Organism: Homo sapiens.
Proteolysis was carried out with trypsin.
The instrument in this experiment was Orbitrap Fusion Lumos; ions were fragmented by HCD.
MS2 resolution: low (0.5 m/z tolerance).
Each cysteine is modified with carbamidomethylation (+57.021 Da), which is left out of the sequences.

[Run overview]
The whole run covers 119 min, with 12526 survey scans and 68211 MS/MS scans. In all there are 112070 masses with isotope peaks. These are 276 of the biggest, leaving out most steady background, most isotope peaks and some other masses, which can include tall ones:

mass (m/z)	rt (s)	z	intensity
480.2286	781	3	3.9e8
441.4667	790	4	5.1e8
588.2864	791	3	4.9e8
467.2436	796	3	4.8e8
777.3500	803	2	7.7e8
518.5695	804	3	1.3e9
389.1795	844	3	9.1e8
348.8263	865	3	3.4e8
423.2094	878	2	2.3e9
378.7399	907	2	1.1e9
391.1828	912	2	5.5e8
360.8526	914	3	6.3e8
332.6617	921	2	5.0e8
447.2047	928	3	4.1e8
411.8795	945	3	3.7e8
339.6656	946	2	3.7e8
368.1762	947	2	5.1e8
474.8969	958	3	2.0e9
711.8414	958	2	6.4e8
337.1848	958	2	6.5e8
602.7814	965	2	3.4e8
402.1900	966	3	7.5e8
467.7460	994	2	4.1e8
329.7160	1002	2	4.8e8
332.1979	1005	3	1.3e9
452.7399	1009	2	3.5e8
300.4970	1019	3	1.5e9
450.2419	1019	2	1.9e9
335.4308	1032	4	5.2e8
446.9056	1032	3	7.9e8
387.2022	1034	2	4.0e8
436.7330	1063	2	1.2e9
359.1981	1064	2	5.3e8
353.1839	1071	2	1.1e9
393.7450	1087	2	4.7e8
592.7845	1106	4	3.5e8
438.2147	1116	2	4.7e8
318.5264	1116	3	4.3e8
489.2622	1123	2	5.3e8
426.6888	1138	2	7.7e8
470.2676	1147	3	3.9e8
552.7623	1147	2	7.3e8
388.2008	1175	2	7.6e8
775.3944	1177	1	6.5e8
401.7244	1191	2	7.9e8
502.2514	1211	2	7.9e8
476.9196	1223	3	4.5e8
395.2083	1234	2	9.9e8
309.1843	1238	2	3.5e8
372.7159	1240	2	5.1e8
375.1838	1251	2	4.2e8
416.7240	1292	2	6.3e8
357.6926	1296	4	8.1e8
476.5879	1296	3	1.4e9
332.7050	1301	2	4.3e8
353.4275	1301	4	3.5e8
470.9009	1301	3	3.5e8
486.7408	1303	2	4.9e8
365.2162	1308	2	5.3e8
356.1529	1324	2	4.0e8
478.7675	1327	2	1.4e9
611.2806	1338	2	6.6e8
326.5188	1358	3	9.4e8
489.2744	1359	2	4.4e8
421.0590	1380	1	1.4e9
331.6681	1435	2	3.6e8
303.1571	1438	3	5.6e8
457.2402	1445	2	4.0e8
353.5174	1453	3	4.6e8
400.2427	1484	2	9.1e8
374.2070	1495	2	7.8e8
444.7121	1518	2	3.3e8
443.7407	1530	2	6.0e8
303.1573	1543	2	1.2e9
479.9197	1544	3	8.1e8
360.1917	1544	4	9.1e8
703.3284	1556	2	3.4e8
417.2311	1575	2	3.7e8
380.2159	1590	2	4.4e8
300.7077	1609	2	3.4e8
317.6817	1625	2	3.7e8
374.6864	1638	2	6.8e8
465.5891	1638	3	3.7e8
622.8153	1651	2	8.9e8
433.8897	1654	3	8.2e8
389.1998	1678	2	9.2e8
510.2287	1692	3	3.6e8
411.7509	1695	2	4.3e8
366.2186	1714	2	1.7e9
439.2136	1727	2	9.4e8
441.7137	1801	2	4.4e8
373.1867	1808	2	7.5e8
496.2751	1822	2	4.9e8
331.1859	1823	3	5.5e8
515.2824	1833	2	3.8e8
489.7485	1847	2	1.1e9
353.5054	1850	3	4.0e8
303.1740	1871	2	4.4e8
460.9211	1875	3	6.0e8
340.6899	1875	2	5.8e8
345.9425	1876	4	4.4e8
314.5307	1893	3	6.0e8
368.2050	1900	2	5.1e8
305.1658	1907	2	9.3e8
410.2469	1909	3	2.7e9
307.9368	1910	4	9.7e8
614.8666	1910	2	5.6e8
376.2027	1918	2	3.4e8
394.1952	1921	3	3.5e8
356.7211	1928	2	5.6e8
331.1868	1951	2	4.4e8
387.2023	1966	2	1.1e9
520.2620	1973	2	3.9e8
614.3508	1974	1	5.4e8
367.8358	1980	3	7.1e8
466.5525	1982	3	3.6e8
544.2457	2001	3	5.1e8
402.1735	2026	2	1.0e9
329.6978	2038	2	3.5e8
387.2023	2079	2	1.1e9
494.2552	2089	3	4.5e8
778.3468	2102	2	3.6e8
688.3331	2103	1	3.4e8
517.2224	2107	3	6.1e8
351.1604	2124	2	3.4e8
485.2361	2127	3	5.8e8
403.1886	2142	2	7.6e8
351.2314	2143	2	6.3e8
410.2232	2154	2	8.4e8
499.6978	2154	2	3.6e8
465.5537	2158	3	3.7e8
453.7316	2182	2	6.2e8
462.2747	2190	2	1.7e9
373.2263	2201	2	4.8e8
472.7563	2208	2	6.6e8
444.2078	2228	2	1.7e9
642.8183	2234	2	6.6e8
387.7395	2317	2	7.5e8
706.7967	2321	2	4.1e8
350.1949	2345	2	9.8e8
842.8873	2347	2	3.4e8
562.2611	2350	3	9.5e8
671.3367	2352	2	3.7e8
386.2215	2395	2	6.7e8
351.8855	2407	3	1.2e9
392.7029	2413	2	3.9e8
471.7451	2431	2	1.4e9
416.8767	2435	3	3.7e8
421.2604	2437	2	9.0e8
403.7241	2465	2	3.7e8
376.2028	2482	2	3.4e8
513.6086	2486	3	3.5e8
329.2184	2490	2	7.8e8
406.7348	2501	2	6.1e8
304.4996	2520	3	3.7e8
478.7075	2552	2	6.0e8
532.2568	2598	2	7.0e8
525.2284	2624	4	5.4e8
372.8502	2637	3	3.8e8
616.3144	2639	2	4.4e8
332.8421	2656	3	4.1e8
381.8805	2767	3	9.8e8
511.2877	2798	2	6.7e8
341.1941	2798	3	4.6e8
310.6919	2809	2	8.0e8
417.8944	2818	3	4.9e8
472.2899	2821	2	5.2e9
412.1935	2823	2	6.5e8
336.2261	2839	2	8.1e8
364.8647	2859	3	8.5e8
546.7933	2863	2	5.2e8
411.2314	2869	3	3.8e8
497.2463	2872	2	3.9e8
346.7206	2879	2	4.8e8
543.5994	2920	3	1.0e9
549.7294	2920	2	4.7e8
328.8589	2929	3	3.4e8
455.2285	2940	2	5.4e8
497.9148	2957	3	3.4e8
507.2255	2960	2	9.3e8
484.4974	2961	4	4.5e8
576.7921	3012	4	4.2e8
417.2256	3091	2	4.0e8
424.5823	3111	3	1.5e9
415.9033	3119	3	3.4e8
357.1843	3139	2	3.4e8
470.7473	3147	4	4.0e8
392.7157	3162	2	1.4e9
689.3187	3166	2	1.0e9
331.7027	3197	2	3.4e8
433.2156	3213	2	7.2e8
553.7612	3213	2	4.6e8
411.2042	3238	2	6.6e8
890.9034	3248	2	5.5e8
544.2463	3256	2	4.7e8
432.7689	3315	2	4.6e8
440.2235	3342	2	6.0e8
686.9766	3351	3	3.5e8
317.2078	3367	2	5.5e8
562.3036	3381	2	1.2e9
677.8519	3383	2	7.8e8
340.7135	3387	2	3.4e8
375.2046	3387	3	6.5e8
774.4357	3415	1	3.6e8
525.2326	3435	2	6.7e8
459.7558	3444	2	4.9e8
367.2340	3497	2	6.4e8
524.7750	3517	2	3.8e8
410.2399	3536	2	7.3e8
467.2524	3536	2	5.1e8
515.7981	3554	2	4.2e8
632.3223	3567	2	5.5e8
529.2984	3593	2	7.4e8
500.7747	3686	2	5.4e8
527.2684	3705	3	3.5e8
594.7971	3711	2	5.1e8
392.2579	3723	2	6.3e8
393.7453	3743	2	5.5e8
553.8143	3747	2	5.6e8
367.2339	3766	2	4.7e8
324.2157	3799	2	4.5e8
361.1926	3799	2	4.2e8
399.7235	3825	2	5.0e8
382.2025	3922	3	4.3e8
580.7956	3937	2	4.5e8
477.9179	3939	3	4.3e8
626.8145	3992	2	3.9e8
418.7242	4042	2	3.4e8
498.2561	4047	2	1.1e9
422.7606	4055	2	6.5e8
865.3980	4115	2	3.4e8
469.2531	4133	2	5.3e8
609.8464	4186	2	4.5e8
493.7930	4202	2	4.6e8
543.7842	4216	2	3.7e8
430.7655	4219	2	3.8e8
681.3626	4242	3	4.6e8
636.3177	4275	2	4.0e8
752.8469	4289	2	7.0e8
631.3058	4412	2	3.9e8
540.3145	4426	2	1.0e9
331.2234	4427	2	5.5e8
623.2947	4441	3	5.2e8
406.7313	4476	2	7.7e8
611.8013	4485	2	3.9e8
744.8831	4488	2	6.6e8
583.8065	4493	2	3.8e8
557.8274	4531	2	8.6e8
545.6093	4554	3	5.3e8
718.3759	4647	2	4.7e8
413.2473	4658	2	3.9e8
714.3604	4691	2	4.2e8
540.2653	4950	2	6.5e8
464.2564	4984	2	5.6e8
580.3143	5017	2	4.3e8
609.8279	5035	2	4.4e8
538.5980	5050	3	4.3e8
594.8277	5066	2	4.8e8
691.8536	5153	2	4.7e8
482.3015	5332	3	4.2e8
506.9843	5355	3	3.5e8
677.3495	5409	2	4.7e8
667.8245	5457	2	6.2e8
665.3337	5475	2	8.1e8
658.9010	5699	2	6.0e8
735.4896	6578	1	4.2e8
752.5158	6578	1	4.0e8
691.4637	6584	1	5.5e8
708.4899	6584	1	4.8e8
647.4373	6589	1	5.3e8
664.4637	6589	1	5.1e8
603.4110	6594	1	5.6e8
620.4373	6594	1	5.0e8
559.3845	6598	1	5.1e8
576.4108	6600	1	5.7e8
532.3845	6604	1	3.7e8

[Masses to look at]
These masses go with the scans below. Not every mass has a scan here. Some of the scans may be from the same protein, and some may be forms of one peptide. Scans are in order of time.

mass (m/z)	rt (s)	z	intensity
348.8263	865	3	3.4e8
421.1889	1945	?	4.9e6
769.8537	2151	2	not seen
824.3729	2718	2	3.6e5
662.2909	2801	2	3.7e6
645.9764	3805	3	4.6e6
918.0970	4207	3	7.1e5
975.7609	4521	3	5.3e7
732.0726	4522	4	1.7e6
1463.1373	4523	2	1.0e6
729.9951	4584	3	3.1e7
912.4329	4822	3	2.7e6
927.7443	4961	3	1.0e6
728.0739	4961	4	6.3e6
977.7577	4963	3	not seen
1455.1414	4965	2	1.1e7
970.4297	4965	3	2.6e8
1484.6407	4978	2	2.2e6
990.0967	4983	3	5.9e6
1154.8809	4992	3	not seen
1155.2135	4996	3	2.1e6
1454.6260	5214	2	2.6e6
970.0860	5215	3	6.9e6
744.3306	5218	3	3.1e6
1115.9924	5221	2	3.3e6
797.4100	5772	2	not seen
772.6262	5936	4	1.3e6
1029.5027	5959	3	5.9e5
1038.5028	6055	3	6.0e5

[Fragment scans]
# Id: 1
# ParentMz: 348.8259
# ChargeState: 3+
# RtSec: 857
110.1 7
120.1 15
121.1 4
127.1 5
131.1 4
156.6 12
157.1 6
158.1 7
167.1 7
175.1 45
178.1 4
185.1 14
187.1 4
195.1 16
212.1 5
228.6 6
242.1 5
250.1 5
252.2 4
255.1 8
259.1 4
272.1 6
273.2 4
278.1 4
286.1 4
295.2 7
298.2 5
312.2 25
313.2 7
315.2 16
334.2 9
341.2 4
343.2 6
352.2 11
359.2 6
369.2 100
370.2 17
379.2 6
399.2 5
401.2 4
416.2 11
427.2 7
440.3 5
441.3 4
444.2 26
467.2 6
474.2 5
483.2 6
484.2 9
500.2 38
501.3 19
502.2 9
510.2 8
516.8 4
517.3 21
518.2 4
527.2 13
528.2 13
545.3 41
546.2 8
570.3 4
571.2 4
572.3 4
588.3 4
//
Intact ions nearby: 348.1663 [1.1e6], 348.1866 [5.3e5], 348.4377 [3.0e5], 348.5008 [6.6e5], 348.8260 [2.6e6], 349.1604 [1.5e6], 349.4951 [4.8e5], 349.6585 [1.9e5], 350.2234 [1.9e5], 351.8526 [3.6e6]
Assignments: no ion series assigned
Candidate sequences: unidentified

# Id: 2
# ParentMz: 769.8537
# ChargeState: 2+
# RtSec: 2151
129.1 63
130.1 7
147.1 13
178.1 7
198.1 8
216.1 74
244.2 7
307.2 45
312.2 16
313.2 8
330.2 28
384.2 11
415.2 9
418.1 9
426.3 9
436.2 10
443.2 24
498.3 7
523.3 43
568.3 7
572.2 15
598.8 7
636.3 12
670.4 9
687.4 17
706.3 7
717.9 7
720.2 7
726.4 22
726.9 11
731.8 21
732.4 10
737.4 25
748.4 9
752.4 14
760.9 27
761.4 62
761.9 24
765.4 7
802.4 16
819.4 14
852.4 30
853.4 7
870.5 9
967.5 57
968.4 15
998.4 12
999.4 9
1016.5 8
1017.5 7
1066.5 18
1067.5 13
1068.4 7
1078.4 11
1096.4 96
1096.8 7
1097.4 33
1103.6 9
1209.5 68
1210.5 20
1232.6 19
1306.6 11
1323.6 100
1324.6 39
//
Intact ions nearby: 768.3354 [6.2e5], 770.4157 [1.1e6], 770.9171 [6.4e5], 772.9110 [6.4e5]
Assignments: y1+ (147.1); y2+ (307.2); y3+ (436.2); y4+ (523.3); y5+ (636.3); y6+ (737.4); y7+ (852.4); y8+ (967.5); y9+ (1096.4); y10+ (1209.5); y11+ (1323.6); y12++ (726.4); b2+ (216.1); b3+ (330.2); b4+ (443.2); b5+ (572.2); b6+ (687.4); b7+ (802.4); b9+ (1016.5); b10+ (1103.6); b11+ (1232.6); y1-H2O+ (129.1); y3-H2O+ (418.1); y9-H2O+ (1078.4); y11-NH3+ (1306.6); b2-H2O+ (198.1); b3-H2O+ (312.2); b4-NH3+ (426.3); b6-NH3+ (670.4); b9-H2O+ (998.4); a4+ (415.2); parent-H2O++ (760.9); y7+ isotope (853.4); y8+ isotope (968.4); b9-H2O+ isotope (999.4); y10+ isotope (1210.5); y11+ isotope (1324.6)
Candidate sequences:
* SKNLEDDTLSECK (confidence 99%)
Protein: Zinc finger protein 638 (ZNF638, Q14966)

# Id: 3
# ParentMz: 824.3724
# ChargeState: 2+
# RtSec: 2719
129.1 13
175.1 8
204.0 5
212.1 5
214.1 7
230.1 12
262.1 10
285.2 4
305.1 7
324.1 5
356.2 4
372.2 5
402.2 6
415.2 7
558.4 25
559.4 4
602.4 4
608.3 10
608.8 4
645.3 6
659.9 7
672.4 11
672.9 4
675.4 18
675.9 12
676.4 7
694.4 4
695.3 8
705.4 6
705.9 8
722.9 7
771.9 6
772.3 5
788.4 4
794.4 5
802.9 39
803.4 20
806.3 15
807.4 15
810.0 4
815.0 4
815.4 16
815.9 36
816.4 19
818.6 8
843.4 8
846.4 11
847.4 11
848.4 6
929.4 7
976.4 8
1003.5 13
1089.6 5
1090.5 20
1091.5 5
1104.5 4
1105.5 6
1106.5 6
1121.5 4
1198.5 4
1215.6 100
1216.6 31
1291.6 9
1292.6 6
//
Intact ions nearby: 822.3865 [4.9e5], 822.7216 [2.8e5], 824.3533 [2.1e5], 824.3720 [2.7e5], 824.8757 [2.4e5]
Assignments: y1+ (175.1); y2+ (262.1); y7+ (843.4); y8+ (1003.5); y10+ (1215.6); y10++ (608.3); y11++ (672.4); y12++ (722.9); b1+ (204.0); b2+ (305.1); b5+ (645.3); y10-NH3+ (1198.5); b3-H2O+ (415.2); b6-NH3+ (788.4); parent-H2O++ (815.4); y10+ isotope (1216.6)
Candidate sequences:
* (+43.01)-CTKPDCPFTHVSR (confidence 90%)
Protein: Zinc finger CCCH domain-containing protein 14 (ZC3H14, Q6PJT7)

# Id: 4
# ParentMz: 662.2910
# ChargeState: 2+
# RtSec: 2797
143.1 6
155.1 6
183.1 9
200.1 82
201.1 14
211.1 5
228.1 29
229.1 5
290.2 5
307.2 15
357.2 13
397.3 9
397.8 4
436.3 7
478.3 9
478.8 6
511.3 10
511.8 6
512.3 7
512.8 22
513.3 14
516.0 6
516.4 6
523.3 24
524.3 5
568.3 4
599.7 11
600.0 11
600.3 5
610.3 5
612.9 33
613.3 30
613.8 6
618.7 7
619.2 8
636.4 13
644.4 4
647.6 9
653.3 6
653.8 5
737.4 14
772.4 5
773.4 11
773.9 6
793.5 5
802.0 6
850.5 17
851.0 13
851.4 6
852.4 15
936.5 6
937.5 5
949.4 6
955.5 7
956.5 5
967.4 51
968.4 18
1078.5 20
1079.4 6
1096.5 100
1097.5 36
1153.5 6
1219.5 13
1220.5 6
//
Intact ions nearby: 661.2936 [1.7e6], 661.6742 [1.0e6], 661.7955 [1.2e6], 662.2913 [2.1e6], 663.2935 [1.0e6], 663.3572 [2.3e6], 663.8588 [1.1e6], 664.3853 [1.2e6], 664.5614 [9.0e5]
Against scan 2, this peptide measures about 215.13 Da lighter. Recurring here: that scan's y2+, y3+, y4+, y5+, y6+, y7+, y8+ and y9+. Shifted by that mass: scan 2's b4+ to 228.1 (b2+ here), b5+ to 357.2 (b3+ here).
Assignments: y2+ (307.2); y3+ (436.3); y4+ (523.3); y5+ (636.4); y6+ (737.4); y7+ (852.4); y8+ (967.4); y9+ (1096.5); b2+ (228.1); b3+ (357.2); y2-NH3+ (290.2); y5-NH3+ (619.2); y8-H2O+ (949.4); y9-H2O+ (1078.5); b2-NH3+ (211.1); a2+ (200.1); a7+ (773.4); parent-H2O++ (653.3); y4+ isotope (524.3); y8+ isotope (968.4); y9+ isotope (1097.5)
Candidate sequences:
* NLEDDTLSECK (confidence 99%)
Protein: Zinc finger protein 638 (ZNF638, Q14966)

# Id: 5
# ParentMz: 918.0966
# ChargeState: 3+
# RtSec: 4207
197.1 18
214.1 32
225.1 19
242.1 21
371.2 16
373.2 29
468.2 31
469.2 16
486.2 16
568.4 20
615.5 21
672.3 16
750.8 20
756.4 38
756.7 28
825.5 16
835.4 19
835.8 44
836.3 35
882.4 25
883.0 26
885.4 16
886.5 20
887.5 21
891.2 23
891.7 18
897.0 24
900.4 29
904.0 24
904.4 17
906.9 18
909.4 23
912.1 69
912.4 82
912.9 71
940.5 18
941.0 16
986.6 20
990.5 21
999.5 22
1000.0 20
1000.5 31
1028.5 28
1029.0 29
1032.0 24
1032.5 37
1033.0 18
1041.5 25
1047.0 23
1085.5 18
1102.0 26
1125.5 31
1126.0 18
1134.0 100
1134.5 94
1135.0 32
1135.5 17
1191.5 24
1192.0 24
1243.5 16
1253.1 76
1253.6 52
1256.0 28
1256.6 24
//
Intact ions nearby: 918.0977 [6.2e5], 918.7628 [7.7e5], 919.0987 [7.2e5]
Assignments: y3+ (373.2); y8+ (886.5); y16++ (882.4); y19++ (1028.5); y20++ (1085.5); y21++ (1134.0); y21+++ (756.4); y22++ (1191.5); y23++ (1256.0); b2+ (242.1); b3+ (371.2); b4+ (486.2); b2-NH3+ (225.1); b4-H2O+ (468.2); b12-H2O+ (1243.5); a2+ (214.1); y9+ or y18++ (999.5); parent-H2O+++ (912.4)
Candidate sequences:
* QLEDPN(+0.98)GSFSNAEM(+15.99)SELSVAQKPEK (confidence 35%)
* QLEDPNGSFSN(+0.98)AEM(+15.99)SELSVAQKPEK (confidence 25%)
* QLEDPNGSFSNAEM(+15.99)SELSVAQ(+0.98)KPEK (confidence 15%)
* other (confidence 25%)
Protein: Zinc finger CCCH domain-containing protein 14 (ZC3H14, Q6PJT7), if the peptide is right

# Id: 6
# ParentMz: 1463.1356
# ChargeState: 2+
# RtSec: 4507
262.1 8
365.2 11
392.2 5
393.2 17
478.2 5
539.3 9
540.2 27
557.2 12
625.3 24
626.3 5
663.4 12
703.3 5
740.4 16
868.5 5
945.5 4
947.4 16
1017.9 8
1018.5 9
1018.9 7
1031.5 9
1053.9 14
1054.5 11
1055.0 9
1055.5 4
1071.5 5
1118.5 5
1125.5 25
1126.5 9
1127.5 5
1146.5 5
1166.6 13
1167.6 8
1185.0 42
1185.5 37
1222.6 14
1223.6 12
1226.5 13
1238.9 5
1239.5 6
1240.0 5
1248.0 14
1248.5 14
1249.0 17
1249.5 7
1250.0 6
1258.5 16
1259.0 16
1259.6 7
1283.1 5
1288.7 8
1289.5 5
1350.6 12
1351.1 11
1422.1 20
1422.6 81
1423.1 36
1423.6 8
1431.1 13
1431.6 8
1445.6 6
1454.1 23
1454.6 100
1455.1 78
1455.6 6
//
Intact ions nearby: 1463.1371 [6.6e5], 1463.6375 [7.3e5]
Assignments: y2+ (262.1); y4+ (478.2); y5+ (625.3); y6+ (740.4); y7+ (868.5); y8+ (1031.5); y12+ (1422.6); y21++ (1185.0); y22++ (1258.5); y24++ (1350.6); b5+ (557.2); b11+ (1146.5); b4-H2O+ (392.2); b4-NH3+ (393.2); b5-H2O+ (539.3); b5-NH3+ (540.2); b10-H2O+ (1071.5); parent-H2O++ (1454.6); parent-NH3++ (1455.1)
Candidate sequences:
* QPAIM(+15.99)PGQSYGLEDGSCSYKDFSESR (confidence 99%)
Protein: Heterogeneous nuclear ribonucleoprotein L (HNRNPL, P14866)

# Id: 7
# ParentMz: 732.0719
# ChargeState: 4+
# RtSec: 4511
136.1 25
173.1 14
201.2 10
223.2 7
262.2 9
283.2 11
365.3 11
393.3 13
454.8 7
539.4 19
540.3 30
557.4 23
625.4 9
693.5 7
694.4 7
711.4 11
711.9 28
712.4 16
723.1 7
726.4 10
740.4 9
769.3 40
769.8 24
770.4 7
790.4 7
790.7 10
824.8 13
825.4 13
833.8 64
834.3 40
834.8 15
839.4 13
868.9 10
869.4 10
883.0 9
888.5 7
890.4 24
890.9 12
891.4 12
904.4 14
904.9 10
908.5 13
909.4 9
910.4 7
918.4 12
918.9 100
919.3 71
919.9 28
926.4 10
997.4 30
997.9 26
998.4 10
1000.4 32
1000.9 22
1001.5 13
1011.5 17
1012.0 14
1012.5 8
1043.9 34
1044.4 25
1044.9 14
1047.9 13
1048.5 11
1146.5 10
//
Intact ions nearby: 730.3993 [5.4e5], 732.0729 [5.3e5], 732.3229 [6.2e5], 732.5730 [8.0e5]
The same neutral mass as scan 6, at another charge and at about the same time. Recurring here: that scan's b5+, b11+, y2+, y5+ and y6+.
Assignments: y2+ (262.2); y5+ (625.4); y6+ (740.4); y12++ (711.9); y13++ (769.3); y14++ (833.8); y15++ (890.4); y16++ (918.9); y17++ (1000.4); y18++ (1043.9); y21+++ (790.4); b5+ (557.4); b7+ (711.4); b8+ (839.4); b9+ (926.4); b11+ (1146.5); b17++ (904.4); b4-NH3+ (393.3); b5-NH3+ (540.3); b7-H2O+ (693.5); b9-H2O+ (908.5); b16++ or y14-H2O++ (824.8); immonium Y (136.1)
Candidate sequences:
* QPAIM(+15.99)PGQSYGLEDGSCSYKDFSESR (confidence 99%)
Protein: Heterogeneous nuclear ribonucleoprotein L (HNRNPL, P14866)

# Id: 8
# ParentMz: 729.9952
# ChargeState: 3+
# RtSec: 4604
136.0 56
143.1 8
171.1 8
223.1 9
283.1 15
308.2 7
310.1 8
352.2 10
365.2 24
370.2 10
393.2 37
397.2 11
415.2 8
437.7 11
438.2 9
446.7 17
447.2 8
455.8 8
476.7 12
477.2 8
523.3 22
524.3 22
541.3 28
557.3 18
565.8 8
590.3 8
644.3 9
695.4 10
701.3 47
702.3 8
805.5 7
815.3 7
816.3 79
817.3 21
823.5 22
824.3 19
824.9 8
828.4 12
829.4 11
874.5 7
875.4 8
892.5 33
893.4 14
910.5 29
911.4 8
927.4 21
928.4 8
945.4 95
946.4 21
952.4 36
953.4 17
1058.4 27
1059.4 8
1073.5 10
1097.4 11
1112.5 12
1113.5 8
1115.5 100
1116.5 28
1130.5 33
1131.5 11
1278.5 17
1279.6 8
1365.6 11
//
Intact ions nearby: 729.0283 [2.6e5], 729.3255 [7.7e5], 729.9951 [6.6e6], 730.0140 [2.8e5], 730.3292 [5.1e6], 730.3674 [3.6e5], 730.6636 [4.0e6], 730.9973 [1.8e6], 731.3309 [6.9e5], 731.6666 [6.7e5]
Assignments: y2+ (310.1); y3+ (397.2); y4+ (557.3); y5+ (644.3); y6+ (701.3); y7+ (816.3); y8+ (945.4); y9+ (1058.4); y10+ (1115.5); y11+ (1278.5); y12+ (1365.6); b5+ (541.3); b7+ (695.4); b8+ (823.5); b9+ (910.5); b9++ (455.8); b10+ (1073.5); b11+ (1130.5); b11++ (565.8); y8-H2O+ (927.4); y15-H2O++ (815.3); b4-NH3+ (393.2); b5-H2O+ (523.3); b8-H2O+ (805.5); b9-H2O+ (892.5); b11-H2O+ (1112.5); immonium Y (136.0); y6+ isotope (702.3); y7+ isotope (817.3); b9+ isotope (911.4); y9+ isotope (1059.4); b11-H2O+ isotope (1113.5); y10+ isotope (1116.5); b11+ isotope (1131.5); y11+ isotope (1279.6)
Candidate sequences:
* QPAIMPGQSYGLEDGSCSYK (confidence 99%)
Protein: Heterogeneous nuclear ribonucleoprotein L (HNRNPL, P14866)

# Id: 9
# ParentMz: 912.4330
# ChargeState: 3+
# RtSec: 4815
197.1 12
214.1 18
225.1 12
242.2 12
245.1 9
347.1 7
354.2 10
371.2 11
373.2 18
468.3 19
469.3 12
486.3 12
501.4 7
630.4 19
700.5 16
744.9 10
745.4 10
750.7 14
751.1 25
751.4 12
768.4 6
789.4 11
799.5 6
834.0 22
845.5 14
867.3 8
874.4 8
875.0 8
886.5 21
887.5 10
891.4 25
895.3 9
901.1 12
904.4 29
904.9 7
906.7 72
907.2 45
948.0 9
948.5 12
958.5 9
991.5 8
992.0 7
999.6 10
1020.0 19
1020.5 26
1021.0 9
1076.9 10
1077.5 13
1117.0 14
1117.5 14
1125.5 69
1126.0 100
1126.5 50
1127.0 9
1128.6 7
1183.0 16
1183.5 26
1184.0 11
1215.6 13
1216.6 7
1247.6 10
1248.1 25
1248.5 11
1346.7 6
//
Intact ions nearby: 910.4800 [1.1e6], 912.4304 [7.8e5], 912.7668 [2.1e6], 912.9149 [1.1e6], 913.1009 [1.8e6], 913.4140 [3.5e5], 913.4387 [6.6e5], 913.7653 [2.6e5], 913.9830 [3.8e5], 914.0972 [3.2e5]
Assignments: y3+ (373.2); y4+ (501.4); y6+ (700.5); y7+ (799.5); y8+ (886.5); y9+ (999.6); y10+ (1128.6); y11+ (1215.6); y12+ (1346.7); y16++ (874.4); y17++ (948.0); y18++ (991.5); y19++ (1020.0); y20++ (1077.5); y21++ (1126.0); y21+++ (751.1); y22++ (1183.5); y22+++ (789.4); y23++ (1248.1); b2+ (242.2); b3+ (371.2); b4+ (486.3); b2-NH3+ (225.1); b3-NH3+ (354.2); b4-H2O+ (468.3); a2+ (214.1); parent-H2O+++ (906.7); y8+ isotope (887.5); y11+ isotope (1216.6)
Candidate sequences:
* QLEDPNGSFSNAEMSELSVAQKPEK (confidence 99%)
Protein: Zinc finger CCCH domain-containing protein 14 (ZC3H14, Q6PJT7)

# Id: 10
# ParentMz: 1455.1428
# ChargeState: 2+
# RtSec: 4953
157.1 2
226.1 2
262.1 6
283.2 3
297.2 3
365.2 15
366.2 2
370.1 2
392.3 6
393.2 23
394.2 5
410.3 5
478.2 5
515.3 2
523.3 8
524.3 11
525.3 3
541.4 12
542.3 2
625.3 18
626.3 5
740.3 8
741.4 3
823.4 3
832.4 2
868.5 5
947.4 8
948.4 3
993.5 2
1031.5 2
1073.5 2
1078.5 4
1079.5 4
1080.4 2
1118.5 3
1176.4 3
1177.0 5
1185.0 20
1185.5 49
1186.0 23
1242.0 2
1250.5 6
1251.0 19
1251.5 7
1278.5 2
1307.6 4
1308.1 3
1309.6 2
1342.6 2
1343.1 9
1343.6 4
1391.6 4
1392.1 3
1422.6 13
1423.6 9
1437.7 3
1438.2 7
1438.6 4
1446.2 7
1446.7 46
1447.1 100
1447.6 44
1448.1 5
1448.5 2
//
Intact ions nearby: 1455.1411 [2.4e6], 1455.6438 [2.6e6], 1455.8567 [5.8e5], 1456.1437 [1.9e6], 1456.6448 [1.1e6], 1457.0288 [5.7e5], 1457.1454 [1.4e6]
Compared with scan 6, the neutral mass is about 15.99 Da lighter. The peaks in common include that scan's y2+, y4+, y5+, y6+, y7+, y8+ and y12+. Shifted by that mass, divided by the ion's charge: that scan's b5+ to 541.4, y22++ to 1250.5, y24++ to 1343.1.
Assignments: y2+ (262.1); y4+ (478.2); y5+ (625.3); y6+ (740.3); y7+ (868.5); y8+ (1031.5); y9+ (1118.5); y10+ (1278.5); y12+ (1422.6); y21++ (1185.5); y22++ (1250.5); y24++ (1343.1); b2+ (226.1); b3+ (297.2); b4+ (410.3); b5+ (541.4); b8+ (823.4); b10+ (1073.5); y1-H2O+ (157.1); b4-H2O+ (392.3); b4-NH3+ (393.2); b5-H2O+ (523.3); b5-NH3+ (524.3); parent-H2O++ (1446.2); b4-NH3+ isotope (394.2); b5-NH3+ isotope (525.3); b5+ isotope (542.3); y5+ isotope (626.3); y6+ isotope (741.4); y12+ isotope (1423.6)
Candidate sequences:
* QPAIMPGQSYGLEDGSCSYKDFSESR (confidence 99%)
Protein: Heterogeneous nuclear ribonucleoprotein L (HNRNPL, P14866)

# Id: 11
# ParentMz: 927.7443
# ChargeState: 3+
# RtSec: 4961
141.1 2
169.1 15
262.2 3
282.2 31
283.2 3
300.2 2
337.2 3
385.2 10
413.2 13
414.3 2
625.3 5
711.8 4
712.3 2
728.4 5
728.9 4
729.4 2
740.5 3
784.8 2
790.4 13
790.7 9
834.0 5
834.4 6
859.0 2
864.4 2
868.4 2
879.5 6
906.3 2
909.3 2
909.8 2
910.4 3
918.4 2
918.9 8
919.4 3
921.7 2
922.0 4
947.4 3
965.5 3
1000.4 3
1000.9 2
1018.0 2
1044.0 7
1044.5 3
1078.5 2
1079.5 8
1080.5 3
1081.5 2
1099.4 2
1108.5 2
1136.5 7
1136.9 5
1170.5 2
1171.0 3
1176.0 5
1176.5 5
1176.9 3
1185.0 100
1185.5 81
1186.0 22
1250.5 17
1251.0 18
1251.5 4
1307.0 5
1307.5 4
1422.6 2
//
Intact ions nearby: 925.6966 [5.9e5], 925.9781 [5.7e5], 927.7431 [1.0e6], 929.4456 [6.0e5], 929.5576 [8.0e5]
Compared with scan 10, this peptide measures about 128.06 Da lighter. The peaks in common include scan 10's y2+, y5+, y6+, y7+, y12+, y21++ and y22++. Shifted by that mass: scan 10's b3+ to 169.1 (b2+ here), b4+ to 282.2 (b3+ here), b5+ to 413.2 (b4+ here).
Assignments: y2+ (262.2); y5+ (625.3); y6+ (740.5); y7+ (868.4); y12+ (1422.6); y12++ (711.8); y16++ (918.9); y17++ (1000.4); y18++ (1044.0); y20++ (1136.5); y21++ (1185.0); y21+++ (790.4); y22++ (1251.0); y23++ (1307.0); b2+ (169.1); b3+ (282.2); b4+ (413.2); a2+ (141.1); a4+ (385.2); b4+ isotope (414.3)
Candidate sequences:
* PAIMPGQSYGLEDGSCSYKDFSESR (confidence 99%)
Protein: Heterogeneous nuclear ribonucleoprotein L (HNRNPL, P14866)

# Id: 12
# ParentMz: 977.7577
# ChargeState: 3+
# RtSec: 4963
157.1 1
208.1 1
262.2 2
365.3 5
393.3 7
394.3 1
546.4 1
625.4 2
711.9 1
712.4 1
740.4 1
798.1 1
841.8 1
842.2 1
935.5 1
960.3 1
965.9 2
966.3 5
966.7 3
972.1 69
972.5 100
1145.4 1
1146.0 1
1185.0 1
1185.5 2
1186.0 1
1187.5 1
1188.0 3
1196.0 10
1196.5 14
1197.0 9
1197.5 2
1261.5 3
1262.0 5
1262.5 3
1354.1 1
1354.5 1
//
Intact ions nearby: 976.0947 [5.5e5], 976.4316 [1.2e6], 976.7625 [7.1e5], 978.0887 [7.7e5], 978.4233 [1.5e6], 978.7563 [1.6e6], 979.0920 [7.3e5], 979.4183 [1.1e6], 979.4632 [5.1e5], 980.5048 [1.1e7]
Assignments: y2+ (262.2); y5+ (625.4); y21++ (1196.5); b4-NH3+ (393.3); parent-H2O+++ (972.1); b4-NH3+ isotope (394.3)
Candidate sequences:
* QPAIMPGQSYGLEDGSCSYKDFSESR + a sodium ion in place of a proton (+21.982 Da) (site open) (confidence 40%)
* other (confidence 60%)
Protein: Heterogeneous nuclear ribonucleoprotein L (HNRNPL, P14866), if the peptide is right

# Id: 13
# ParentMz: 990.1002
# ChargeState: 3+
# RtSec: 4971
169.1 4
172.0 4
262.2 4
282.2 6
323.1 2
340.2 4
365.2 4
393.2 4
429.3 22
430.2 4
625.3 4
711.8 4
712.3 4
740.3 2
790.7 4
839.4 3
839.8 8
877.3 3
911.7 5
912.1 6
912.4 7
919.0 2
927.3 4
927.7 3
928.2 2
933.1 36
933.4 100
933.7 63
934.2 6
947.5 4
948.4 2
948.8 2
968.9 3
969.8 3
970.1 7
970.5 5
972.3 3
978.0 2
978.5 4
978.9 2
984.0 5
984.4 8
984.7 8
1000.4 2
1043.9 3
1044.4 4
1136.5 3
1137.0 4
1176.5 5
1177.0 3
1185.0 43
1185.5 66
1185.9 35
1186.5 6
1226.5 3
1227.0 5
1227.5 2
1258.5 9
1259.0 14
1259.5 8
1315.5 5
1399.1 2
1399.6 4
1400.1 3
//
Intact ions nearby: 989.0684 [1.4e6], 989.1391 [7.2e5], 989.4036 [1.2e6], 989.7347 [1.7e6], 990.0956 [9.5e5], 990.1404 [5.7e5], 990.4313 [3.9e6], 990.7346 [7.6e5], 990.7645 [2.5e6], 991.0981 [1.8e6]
Assignments: y2+ (262.2); y5+ (625.3); y6+ (740.3); y12++ (711.8); y16++ (919.0); y17++ (1000.4); y18++ (1043.9); y20++ (1136.5); y21++ (1185.5); y22++ (1259.0); y25++ (1399.1); y25+++ (933.4); b1+ (172.0); b3+ (340.2); b3-NH3+ (323.1); parent-H2O+++ (984.4)
Candidate sequences:
* (+43.01)-QPAIM(+15.99)PGQSYGLEDGSCSYKDFSESR (confidence 40%)
* other (confidence 60%)
Protein: Heterogeneous nuclear ribonucleoprotein L (HNRNPL, P14866), if the peptide is right

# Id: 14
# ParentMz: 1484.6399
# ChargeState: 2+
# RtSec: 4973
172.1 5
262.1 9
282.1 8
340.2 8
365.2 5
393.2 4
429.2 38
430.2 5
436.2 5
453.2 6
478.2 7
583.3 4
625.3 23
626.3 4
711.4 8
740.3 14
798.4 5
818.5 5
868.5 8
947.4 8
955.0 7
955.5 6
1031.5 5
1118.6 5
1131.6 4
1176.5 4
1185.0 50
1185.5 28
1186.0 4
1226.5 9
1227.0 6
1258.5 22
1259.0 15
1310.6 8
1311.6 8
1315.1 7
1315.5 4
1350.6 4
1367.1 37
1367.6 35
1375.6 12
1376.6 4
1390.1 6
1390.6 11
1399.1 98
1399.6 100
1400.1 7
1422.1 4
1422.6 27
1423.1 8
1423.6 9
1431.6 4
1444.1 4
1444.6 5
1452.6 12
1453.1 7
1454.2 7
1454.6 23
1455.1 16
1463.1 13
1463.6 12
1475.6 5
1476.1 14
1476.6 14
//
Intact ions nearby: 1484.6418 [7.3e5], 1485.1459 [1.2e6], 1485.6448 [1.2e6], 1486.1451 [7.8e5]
Relative to scan 7, this peptide measures about 43.01 Da heavier. Shared peaks include that scan's y2+, y5+ and y6+.
Assignments: y2+ (262.1); y4+ (478.2); y5+ (625.3); y6+ (740.3); y7+ (868.5); y8+ (1031.5); y9+ (1118.6); y12+ (1422.6); y21++ (1185.0); y22++ (1258.5); y23++ (1315.1); y24++ (1350.6); y25++ (1399.6); b1+ (172.1); b3+ (340.2); b4+ (453.2); b13+ (1431.6); y25-H2O++ (1390.1); b4-NH3+ (436.2); b5-NH3+ (583.3); parent-H2O++ (1475.6); parent-NH3++ (1476.6); y5+ isotope (626.3)
Candidate sequences:
* (+43.01)-QPAIM(+15.99)PGQSYGLEDGSCSYKDFSESR (confidence 85%)
* other (confidence 15%)
Protein: Heterogeneous nuclear ribonucleoprotein L (HNRNPL, P14866)

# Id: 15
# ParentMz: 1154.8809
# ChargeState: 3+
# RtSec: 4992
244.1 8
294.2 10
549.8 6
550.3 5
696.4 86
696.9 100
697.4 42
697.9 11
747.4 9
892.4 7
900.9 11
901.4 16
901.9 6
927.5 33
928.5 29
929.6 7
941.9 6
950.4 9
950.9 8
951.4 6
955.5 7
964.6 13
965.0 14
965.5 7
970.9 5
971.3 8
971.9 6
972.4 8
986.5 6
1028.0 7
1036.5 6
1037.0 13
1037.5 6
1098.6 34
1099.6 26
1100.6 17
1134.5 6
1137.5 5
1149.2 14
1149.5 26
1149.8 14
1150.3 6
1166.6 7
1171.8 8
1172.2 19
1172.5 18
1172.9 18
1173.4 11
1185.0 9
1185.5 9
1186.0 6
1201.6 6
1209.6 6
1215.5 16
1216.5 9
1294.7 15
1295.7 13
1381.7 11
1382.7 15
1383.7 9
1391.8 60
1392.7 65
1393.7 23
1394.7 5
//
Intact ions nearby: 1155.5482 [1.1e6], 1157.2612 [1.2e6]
Assignments: y2+ (244.1); y9+ (1098.6); y9++ (549.8); y11+ (1294.7); y12+ (1391.8); y12++ (696.4); y13++ (747.4); b9+ (972.4); b11+ (1215.5); b17++ (900.9); b18++ (950.4); b20++ (1036.5); b13-H2O+ (1381.7); b13-NH3+ (1382.7); parent-H2O+++ (1149.2); y9+ isotope (1099.6); b11+ isotope (1216.5); b13-NH3+ isotope (1383.7); y12+ isotope (1392.7)
Candidate sequences:
* DSSTSYTETKDPSSGQEVATPPVPQLQVCEPK (confidence 90%)
Protein: Apoptotic chromatin condensation inducer in the nucleus (ACIN1, Q9UKV3)

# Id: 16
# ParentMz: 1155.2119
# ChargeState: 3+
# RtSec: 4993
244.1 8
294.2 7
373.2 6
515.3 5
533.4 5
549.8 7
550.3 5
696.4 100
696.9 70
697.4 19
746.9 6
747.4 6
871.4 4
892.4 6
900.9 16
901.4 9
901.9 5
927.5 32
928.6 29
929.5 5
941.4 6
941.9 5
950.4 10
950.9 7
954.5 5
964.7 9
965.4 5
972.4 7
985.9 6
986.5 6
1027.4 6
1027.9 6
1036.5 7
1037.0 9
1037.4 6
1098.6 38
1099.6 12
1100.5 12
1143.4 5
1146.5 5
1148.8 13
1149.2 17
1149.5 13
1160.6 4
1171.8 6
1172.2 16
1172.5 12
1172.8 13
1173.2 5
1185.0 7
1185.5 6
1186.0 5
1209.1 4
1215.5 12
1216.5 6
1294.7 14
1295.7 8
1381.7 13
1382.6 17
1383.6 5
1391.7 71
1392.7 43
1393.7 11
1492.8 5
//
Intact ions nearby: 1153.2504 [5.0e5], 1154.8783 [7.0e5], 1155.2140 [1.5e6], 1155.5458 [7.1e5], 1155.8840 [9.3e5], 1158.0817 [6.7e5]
Assignments: y2+ (244.1); y3+ (373.2); y4+ (533.4); y9+ (1098.6); y9++ (549.8); y11+ (1294.7); y12+ (1391.7); y12++ (696.4); y13+ (1492.8); y13++ (746.9); b8+ (871.4); b9+ (972.4); b11+ (1215.5); b17++ (900.9); b18++ (950.4); b19++ (985.9); b20++ (1036.5); y4-H2O+ (515.3); b9-H2O+ (954.5); b13-H2O+ (1381.7); b13-NH3+ (1382.6); parent-H2O+++ (1149.2); y9+ isotope (1099.6); b11+ isotope (1216.5); b13-NH3+ isotope (1383.6); y12+ isotope (1392.7)
Candidate sequences:
* DSSTSYTETKDPSSGQEVATPPVPQLQVCEPK via the M+1 peak (confidence 90%)
Protein: Apoptotic chromatin condensation inducer in the nucleus (ACIN1, Q9UKV3)

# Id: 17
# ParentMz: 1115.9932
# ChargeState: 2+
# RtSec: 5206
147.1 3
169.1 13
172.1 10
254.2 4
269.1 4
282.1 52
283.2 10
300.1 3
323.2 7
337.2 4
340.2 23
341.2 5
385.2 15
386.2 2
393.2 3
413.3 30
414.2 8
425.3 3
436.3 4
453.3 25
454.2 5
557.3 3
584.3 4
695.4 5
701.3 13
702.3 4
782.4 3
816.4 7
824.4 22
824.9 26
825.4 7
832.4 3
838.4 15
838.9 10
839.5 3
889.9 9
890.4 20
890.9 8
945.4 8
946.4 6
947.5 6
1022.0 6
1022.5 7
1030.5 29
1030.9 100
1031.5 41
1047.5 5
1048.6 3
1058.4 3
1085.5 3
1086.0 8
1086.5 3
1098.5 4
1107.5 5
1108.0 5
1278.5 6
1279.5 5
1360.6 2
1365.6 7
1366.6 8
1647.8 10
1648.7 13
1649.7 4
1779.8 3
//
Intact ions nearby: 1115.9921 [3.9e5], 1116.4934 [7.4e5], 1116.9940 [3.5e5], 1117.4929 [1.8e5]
Relative to scan 8, the neutral mass is about 43.01 Da heavier. The peaks in common include scan 8's y4+, y6+, y7+, y8+, y9+, y11+ and y12+. Moved by the same mass: that scan's b5+ to 584.3.
Assignments: y1+ (147.1); y4+ (557.3); y6+ (701.3); y7+ (816.4); y8+ (945.4); y9+ (1058.4); y11+ (1278.5); y12+ (1365.6); y15+ (1647.8); y15++ (824.4); y16++ (890.4); y19++ (1030.9); b1+ (172.1); b2+ (269.1); b3+ (340.2); b4+ (453.3); b5+ (584.3); b3-NH3+ (323.2); b4-NH3+ (436.3); a4+ (425.3); a8+ (838.4); b4+ isotope (454.2); y6+ isotope (702.3); y8+ isotope (946.4); y11+ isotope (1279.5)
Candidate sequences:
* (+43.01)-QPAIMPGQSYGLEDGSCSYK (confidence 90%)
Protein: Heterogeneous nuclear ribonucleoprotein L (HNRNPL, P14866)

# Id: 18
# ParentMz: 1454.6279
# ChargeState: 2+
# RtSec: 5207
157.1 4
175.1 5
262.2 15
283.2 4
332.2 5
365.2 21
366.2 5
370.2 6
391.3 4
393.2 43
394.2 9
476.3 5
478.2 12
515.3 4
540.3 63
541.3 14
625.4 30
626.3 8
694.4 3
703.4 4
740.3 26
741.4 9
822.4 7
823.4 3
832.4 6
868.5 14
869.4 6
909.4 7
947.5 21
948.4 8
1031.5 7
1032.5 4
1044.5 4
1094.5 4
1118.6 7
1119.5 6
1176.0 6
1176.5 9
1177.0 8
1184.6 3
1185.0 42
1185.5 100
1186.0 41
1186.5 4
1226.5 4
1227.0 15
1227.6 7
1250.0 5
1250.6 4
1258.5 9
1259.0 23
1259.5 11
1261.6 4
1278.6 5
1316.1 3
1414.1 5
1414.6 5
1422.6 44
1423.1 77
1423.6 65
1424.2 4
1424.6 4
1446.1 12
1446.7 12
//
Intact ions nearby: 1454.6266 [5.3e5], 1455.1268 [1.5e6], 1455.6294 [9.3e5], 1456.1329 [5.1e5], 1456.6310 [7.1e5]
Against scan 6, this peptide measures about 17.02 Da lighter. The peaks in common include scan 6's y4+, y5+, y6+, y7+, y8+ and y12+. Moved by the same mass: that scan's b5+ to 540.3.
Assignments: y1+ (175.1); y3+ (391.3); y4+ (478.2); y5+ (625.4); y6+ (740.3); y7+ (868.5); y8+ (1031.5); y9+ (1118.6); y10+ (1278.6); y12+ (1422.6); y21++ (1185.5); y22++ (1259.0); b4+ (393.2); b5+ (540.3); b7+ (694.4); b8+ (822.4); b9+ (909.4); b23++ (1259.5); y1-H2O+ (157.1); y10-NH3+ (1261.6); y21-H2O++ (1176.0); a4+ (365.2); a10+ (1044.5); y2+ or b3-H2O+ (262.2); b4+ isotope (394.2); b5+ isotope (541.3); y5+ isotope (626.3); y6+ isotope (741.4); b8+ isotope (823.4); y7+ isotope (869.4); y8+ isotope (1032.5); y9+ isotope (1119.5)
Candidate sequences:
* (-17.03)-QPAIM(+15.99)PGQSYGLEDGSCSYKDFSESR (confidence 99%)
Protein: Heterogeneous nuclear ribonucleoprotein L (HNRNPL, P14866)

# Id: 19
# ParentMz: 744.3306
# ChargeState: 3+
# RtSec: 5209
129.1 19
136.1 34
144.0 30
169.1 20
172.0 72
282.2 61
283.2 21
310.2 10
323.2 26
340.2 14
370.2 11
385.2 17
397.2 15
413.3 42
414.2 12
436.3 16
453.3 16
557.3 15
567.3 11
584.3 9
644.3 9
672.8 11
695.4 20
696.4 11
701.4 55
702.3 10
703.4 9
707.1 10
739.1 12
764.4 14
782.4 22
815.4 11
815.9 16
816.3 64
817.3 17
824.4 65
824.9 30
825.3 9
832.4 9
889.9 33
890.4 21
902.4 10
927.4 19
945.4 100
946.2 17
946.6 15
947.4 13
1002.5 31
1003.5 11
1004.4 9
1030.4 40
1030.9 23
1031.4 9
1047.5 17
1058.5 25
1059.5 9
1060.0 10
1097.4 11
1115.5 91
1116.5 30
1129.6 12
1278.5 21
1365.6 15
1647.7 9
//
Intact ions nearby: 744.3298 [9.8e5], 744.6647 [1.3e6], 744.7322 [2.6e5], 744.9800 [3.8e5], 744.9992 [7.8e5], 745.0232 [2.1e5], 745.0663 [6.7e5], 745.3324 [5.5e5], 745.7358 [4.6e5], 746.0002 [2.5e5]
Same neutral mass as scan 17, at another charge and at about the same time. The peaks in common include that scan's y6+, y7+, y8+, y9+, y11+, y12+, y15+ and y15++.
Assignments: y2+ (310.2); y3+ (397.2); y4+ (557.3); y5+ (644.3); y6+ (701.4); y7+ (816.3); y8+ (945.4); y9+ (1058.5); y10+ (1115.5); y11+ (1278.5); y12+ (1365.6); y15+ (1647.7); y15++ (824.4); y16++ (889.9); y19++ (1030.4); b1+ (172.0); b3+ (340.2); b4+ (453.3); b5+ (584.3); y1-H2O+ (129.1); y8-H2O+ (927.4); y15-H2O++ (815.4); b3-NH3+ (323.2); b4-NH3+ (436.3); b5-NH3+ (567.3); a1+ (144.0); immonium Y (136.1); y6+ isotope (702.3); y7+ isotope (817.3); y9+ isotope (1059.5)
Candidate sequences:
* (+43.01)-QPAIMPGQSYGLEDGSCSYK (confidence 80%)
* other (confidence 20%)
Protein: Heterogeneous nuclear ribonucleoprotein L (HNRNPL, P14866), if the peptide is right

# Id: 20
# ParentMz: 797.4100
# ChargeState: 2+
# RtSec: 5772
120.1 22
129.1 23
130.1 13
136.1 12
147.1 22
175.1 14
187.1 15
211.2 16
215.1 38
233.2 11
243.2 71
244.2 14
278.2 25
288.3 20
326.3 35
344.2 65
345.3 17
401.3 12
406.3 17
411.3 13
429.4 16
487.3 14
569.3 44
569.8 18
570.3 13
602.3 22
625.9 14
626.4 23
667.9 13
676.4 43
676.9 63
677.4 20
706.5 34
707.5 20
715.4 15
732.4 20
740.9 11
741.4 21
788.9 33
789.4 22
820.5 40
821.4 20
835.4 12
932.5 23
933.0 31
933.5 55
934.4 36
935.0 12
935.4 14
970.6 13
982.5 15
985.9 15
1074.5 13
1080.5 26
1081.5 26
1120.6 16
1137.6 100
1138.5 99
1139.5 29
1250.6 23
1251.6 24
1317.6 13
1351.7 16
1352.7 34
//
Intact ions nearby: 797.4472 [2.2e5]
Assignments: y1+ (147.1); y2+ (278.2); y3+ (406.3); y4+ (569.3); y5+ (706.5); y6+ (820.5); y7+ (933.5); y8+ (1080.5); y9+ (1137.6); y10+ (1250.6); y10++ (625.9); y11+ (1351.7); y11++ (676.4); y12++ (740.9); b2+ (243.2); b3+ (344.2); y1-H2O+ (129.1); y9-NH3+ (1120.6); b3-H2O+ (326.3); a2+ (215.1); a4+ (429.4); immonium F (120.1); immonium Y (136.1); y5+ isotope (707.5); y6+ isotope (821.4); y7+ isotope (934.4)
Candidate sequences:
* LETLGFLNHYQMK (confidence 99%)
Protein: Heterogeneous nuclear ribonucleoprotein L (HNRNPL, P14866)

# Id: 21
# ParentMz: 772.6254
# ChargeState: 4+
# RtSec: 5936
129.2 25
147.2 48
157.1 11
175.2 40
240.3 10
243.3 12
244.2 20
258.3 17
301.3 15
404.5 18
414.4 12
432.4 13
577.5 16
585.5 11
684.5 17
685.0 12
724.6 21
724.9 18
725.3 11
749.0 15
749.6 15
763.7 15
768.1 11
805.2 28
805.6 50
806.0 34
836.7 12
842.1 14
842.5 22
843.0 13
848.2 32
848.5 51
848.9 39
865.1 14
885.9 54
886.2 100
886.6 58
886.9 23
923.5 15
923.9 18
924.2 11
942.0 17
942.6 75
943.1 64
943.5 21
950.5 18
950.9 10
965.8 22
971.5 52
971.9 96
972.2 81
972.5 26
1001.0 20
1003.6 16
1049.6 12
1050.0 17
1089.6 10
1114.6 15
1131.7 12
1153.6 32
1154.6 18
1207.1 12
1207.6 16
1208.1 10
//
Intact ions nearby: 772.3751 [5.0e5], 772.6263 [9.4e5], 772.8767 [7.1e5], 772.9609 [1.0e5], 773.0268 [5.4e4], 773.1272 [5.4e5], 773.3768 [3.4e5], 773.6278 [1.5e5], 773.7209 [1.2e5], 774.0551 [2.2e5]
Assignments: y1+ (147.2); y4+ (585.5); y9+ (1153.6); y9++ (577.5); y11++ (684.5); y12++ (749.0); y13++ (805.6); y16++ (942.0); y18++ (1049.6); y20++ (1207.6); y21+++ (848.5); y22+++ (886.2); y25+++ (971.9); b2+ (175.2); b5+ (432.4); y1-H2O+ (129.2); b2-H2O+ (157.1); parent-H2O++++ (768.1); y9+ isotope (1154.6)
Candidate sequences:
* SSSGLLEWESKSDALETLGFLNHYQM(+15.99)K via the M+1 peak (confidence 85%)
* other (confidence 15%)
Protein: Heterogeneous nuclear ribonucleoprotein L (HNRNPL, P14866)

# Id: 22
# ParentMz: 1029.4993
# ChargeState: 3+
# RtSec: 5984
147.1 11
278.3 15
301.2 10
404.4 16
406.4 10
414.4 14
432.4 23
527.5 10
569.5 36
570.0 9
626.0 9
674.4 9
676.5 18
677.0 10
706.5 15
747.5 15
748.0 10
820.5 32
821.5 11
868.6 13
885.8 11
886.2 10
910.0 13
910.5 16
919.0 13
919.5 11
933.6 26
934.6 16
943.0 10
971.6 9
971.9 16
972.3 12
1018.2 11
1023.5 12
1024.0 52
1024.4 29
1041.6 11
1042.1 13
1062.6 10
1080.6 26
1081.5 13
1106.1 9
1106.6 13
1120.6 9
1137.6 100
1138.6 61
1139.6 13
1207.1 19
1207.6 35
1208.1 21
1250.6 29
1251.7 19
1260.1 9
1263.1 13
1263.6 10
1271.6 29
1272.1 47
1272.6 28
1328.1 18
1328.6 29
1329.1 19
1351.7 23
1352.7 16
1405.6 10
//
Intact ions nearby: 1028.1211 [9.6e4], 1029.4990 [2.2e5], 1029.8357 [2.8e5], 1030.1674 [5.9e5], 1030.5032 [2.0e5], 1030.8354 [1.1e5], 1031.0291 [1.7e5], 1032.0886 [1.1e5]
Relative to scan 20, the neutral mass is about 1492.67 Da heavier. Shared peaks include that scan's y6+, y7+, y8+, y9+, y10+, y10++, y11+ and y11++.
Assignments: y2+ (278.3); y3+ (406.4); y4+ (569.5); y5+ (706.5); y6+ (820.5); y7+ (933.6); y8+ (1080.6); y9+ (1137.6); y10+ (1250.6); y10++ (626.0); y11+ (1351.7); y11++ (676.5); y18++ (1041.6); y19++ (1106.1); y20++ (1207.1); y21++ (1272.1); y22++ (1328.6); b5+ (432.4); b7+ (674.4); b14++ (747.5); b16++ (868.6); b17++ (919.0); y8-H2O+ (1062.6); y9-NH3+ (1120.6); b4-H2O+ (301.2); b5-H2O+ (414.4); b17-H2O++ (910.0); y1+ or a2+ (147.1); b25++ or b13-NH3+ (1405.6); parent-H2O+++ (1024.0); y6+ isotope (821.5); y7+ isotope (934.6); y8+ isotope (1081.5); y9+ isotope (1138.6); y10+ isotope (1251.7); y11+ isotope (1352.7)
Candidate sequences:
* SSSGLLEW(+15.99)ESKSDALETLGFLNHYQMK (confidence 90%)
Protein: Heterogeneous nuclear ribonucleoprotein L (HNRNPL, P14866)

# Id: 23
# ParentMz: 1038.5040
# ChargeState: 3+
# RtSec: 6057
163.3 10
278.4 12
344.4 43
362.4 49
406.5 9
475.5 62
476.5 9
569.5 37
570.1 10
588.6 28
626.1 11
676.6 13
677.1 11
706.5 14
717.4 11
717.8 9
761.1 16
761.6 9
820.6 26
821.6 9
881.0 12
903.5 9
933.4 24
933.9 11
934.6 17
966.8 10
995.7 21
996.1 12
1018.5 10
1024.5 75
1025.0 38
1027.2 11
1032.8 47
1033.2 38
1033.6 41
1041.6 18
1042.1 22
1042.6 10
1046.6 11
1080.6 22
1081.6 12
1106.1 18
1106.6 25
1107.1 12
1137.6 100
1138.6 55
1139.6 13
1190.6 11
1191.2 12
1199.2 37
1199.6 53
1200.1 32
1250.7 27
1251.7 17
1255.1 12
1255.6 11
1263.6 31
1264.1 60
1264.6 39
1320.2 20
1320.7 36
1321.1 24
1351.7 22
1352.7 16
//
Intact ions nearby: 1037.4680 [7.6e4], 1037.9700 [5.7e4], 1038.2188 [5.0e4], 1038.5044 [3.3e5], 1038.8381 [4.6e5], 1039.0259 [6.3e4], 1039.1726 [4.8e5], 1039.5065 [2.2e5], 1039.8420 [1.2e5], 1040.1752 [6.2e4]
Relative to scan 22, this peptide measures about 27.01 Da heavier. The peaks in common include that scan's y4+, y5+, y6+, y8+, y9+, y10++, y11++ and y18++. Shifted by that mass, divided by the ion's charge: scan 22's b14++ to 761.1.
Assignments: y2+ (278.4); y3+ (406.5); y4+ (569.5); y5+ (706.5); y6+ (820.6); y8+ (1080.6); y9+ (1137.6); y10++ (626.1); y11++ (676.6); y18++ (1041.6); y20++ (1199.2); y21++ (1263.6); b4+ (362.4); b5+ (475.5); b6+ (588.6); b14++ (761.1); b4-H2O+ (344.4); b5+ isotope (476.5); y6+ isotope (821.6); y8+ isotope (1081.6); y9+ isotope (1138.6)
Candidate sequences:
* (+43.01)-SSSGLLEWESKSDALETLGFLNHYQMK (confidence 85%)
* other (confidence 15%)
Protein: Heterogeneous nuclear ribonucleoprotein L (HNRNPL, P14866)

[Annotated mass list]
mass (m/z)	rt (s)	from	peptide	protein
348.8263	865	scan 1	unlabelled	-
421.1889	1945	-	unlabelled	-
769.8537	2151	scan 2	SKNLEDDTLSECK	ZNF638
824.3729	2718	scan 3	(+43.01)-CTKPDCPFTHVSR	ZC3H14
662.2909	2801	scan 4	NLEDDTLSECK	ZNF638
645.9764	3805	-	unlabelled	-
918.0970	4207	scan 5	QLEDPN(+0.98)GSFSNAEM(+15.99)SELSVAQKPEK (only a guess)	ZC3H14, if the peptide is right
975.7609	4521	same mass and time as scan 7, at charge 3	QPAIM(+15.99)PGQSYGLEDGSCSYKDFSESR	HNRNPL
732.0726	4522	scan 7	QPAIM(+15.99)PGQSYGLEDGSCSYKDFSESR	HNRNPL
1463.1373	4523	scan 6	QPAIM(+15.99)PGQSYGLEDGSCSYKDFSESR	HNRNPL
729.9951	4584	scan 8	QPAIMPGQSYGLEDGSCSYK	HNRNPL
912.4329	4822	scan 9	QLEDPNGSFSNAEMSELSVAQKPEK	ZC3H14
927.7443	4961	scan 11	PAIMPGQSYGLEDGSCSYKDFSESR	HNRNPL
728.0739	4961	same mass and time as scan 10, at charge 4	QPAIMPGQSYGLEDGSCSYKDFSESR	HNRNPL
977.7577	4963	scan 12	QPAIMPGQSYGLEDGSCSYKDFSESR, carrying a sodium ion in place of a proton (+21.982 Da) at an undetermined site (only a guess)	HNRNPL, if the peptide is right
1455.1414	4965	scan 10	QPAIMPGQSYGLEDGSCSYKDFSESR	HNRNPL
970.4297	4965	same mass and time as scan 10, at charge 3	QPAIMPGQSYGLEDGSCSYKDFSESR	HNRNPL
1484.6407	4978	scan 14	(+43.01)-QPAIM(+15.99)PGQSYGLEDGSCSYKDFSESR	HNRNPL
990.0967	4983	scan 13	(+43.01)-QPAIM(+15.99)PGQSYGLEDGSCSYKDFSESR (only a guess)	HNRNPL, if the peptide is right
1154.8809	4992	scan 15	DSSTSYTETKDPSSGQEVATPPVPQLQVCEPK	ACIN1
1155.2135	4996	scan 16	DSSTSYTETKDPSSGQEVATPPVPQLQVCEPK via the M+1 peak	ACIN1
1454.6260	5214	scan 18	(-17.03)-QPAIM(+15.99)PGQSYGLEDGSCSYKDFSESR	HNRNPL
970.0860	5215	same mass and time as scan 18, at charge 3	(-17.03)-QPAIM(+15.99)PGQSYGLEDGSCSYKDFSESR	HNRNPL
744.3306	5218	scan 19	(+43.01)-QPAIMPGQSYGLEDGSCSYK (uncertain)	HNRNPL, if the peptide is right
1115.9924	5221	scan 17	(+43.01)-QPAIMPGQSYGLEDGSCSYK	HNRNPL
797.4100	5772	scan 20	LETLGFLNHYQMK	HNRNPL
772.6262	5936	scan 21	SSSGLLEWESKSDALETLGFLNHYQM(+15.99)K via the M+1 peak	HNRNPL
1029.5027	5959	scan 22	SSSGLLEW(+15.99)ESKSDALETLGFLNHYQMK	HNRNPL
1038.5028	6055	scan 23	(+43.01)-SSSGLLEWESKSDALETLGFLNHYQMK	HNRNPL

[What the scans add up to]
- Scans 2 and 4: 2 peptides of Zinc finger protein 638 (ZNF638, Q14966). These scans cover residues 641-653 of its 1978 residues.
- Scans 3 and 9: 2 peptides of Zinc finger CCCH domain-containing protein 14 (ZC3H14, Q6PJT7). These scans cover residues 572-596 and 647-659 of its 736 residues. Scan 5 may belong here too.
- Scans 6, 7, 8, 10, 11, 14, 17, 18, 20, 21, 22 and 23: 5 peptides of Heterogeneous nuclear ribonucleoprotein L (HNRNPL, P14866). These scans cover residues 456-481 and 542-568 of its 589 residues. Scans 12, 13 and 19 may belong here too.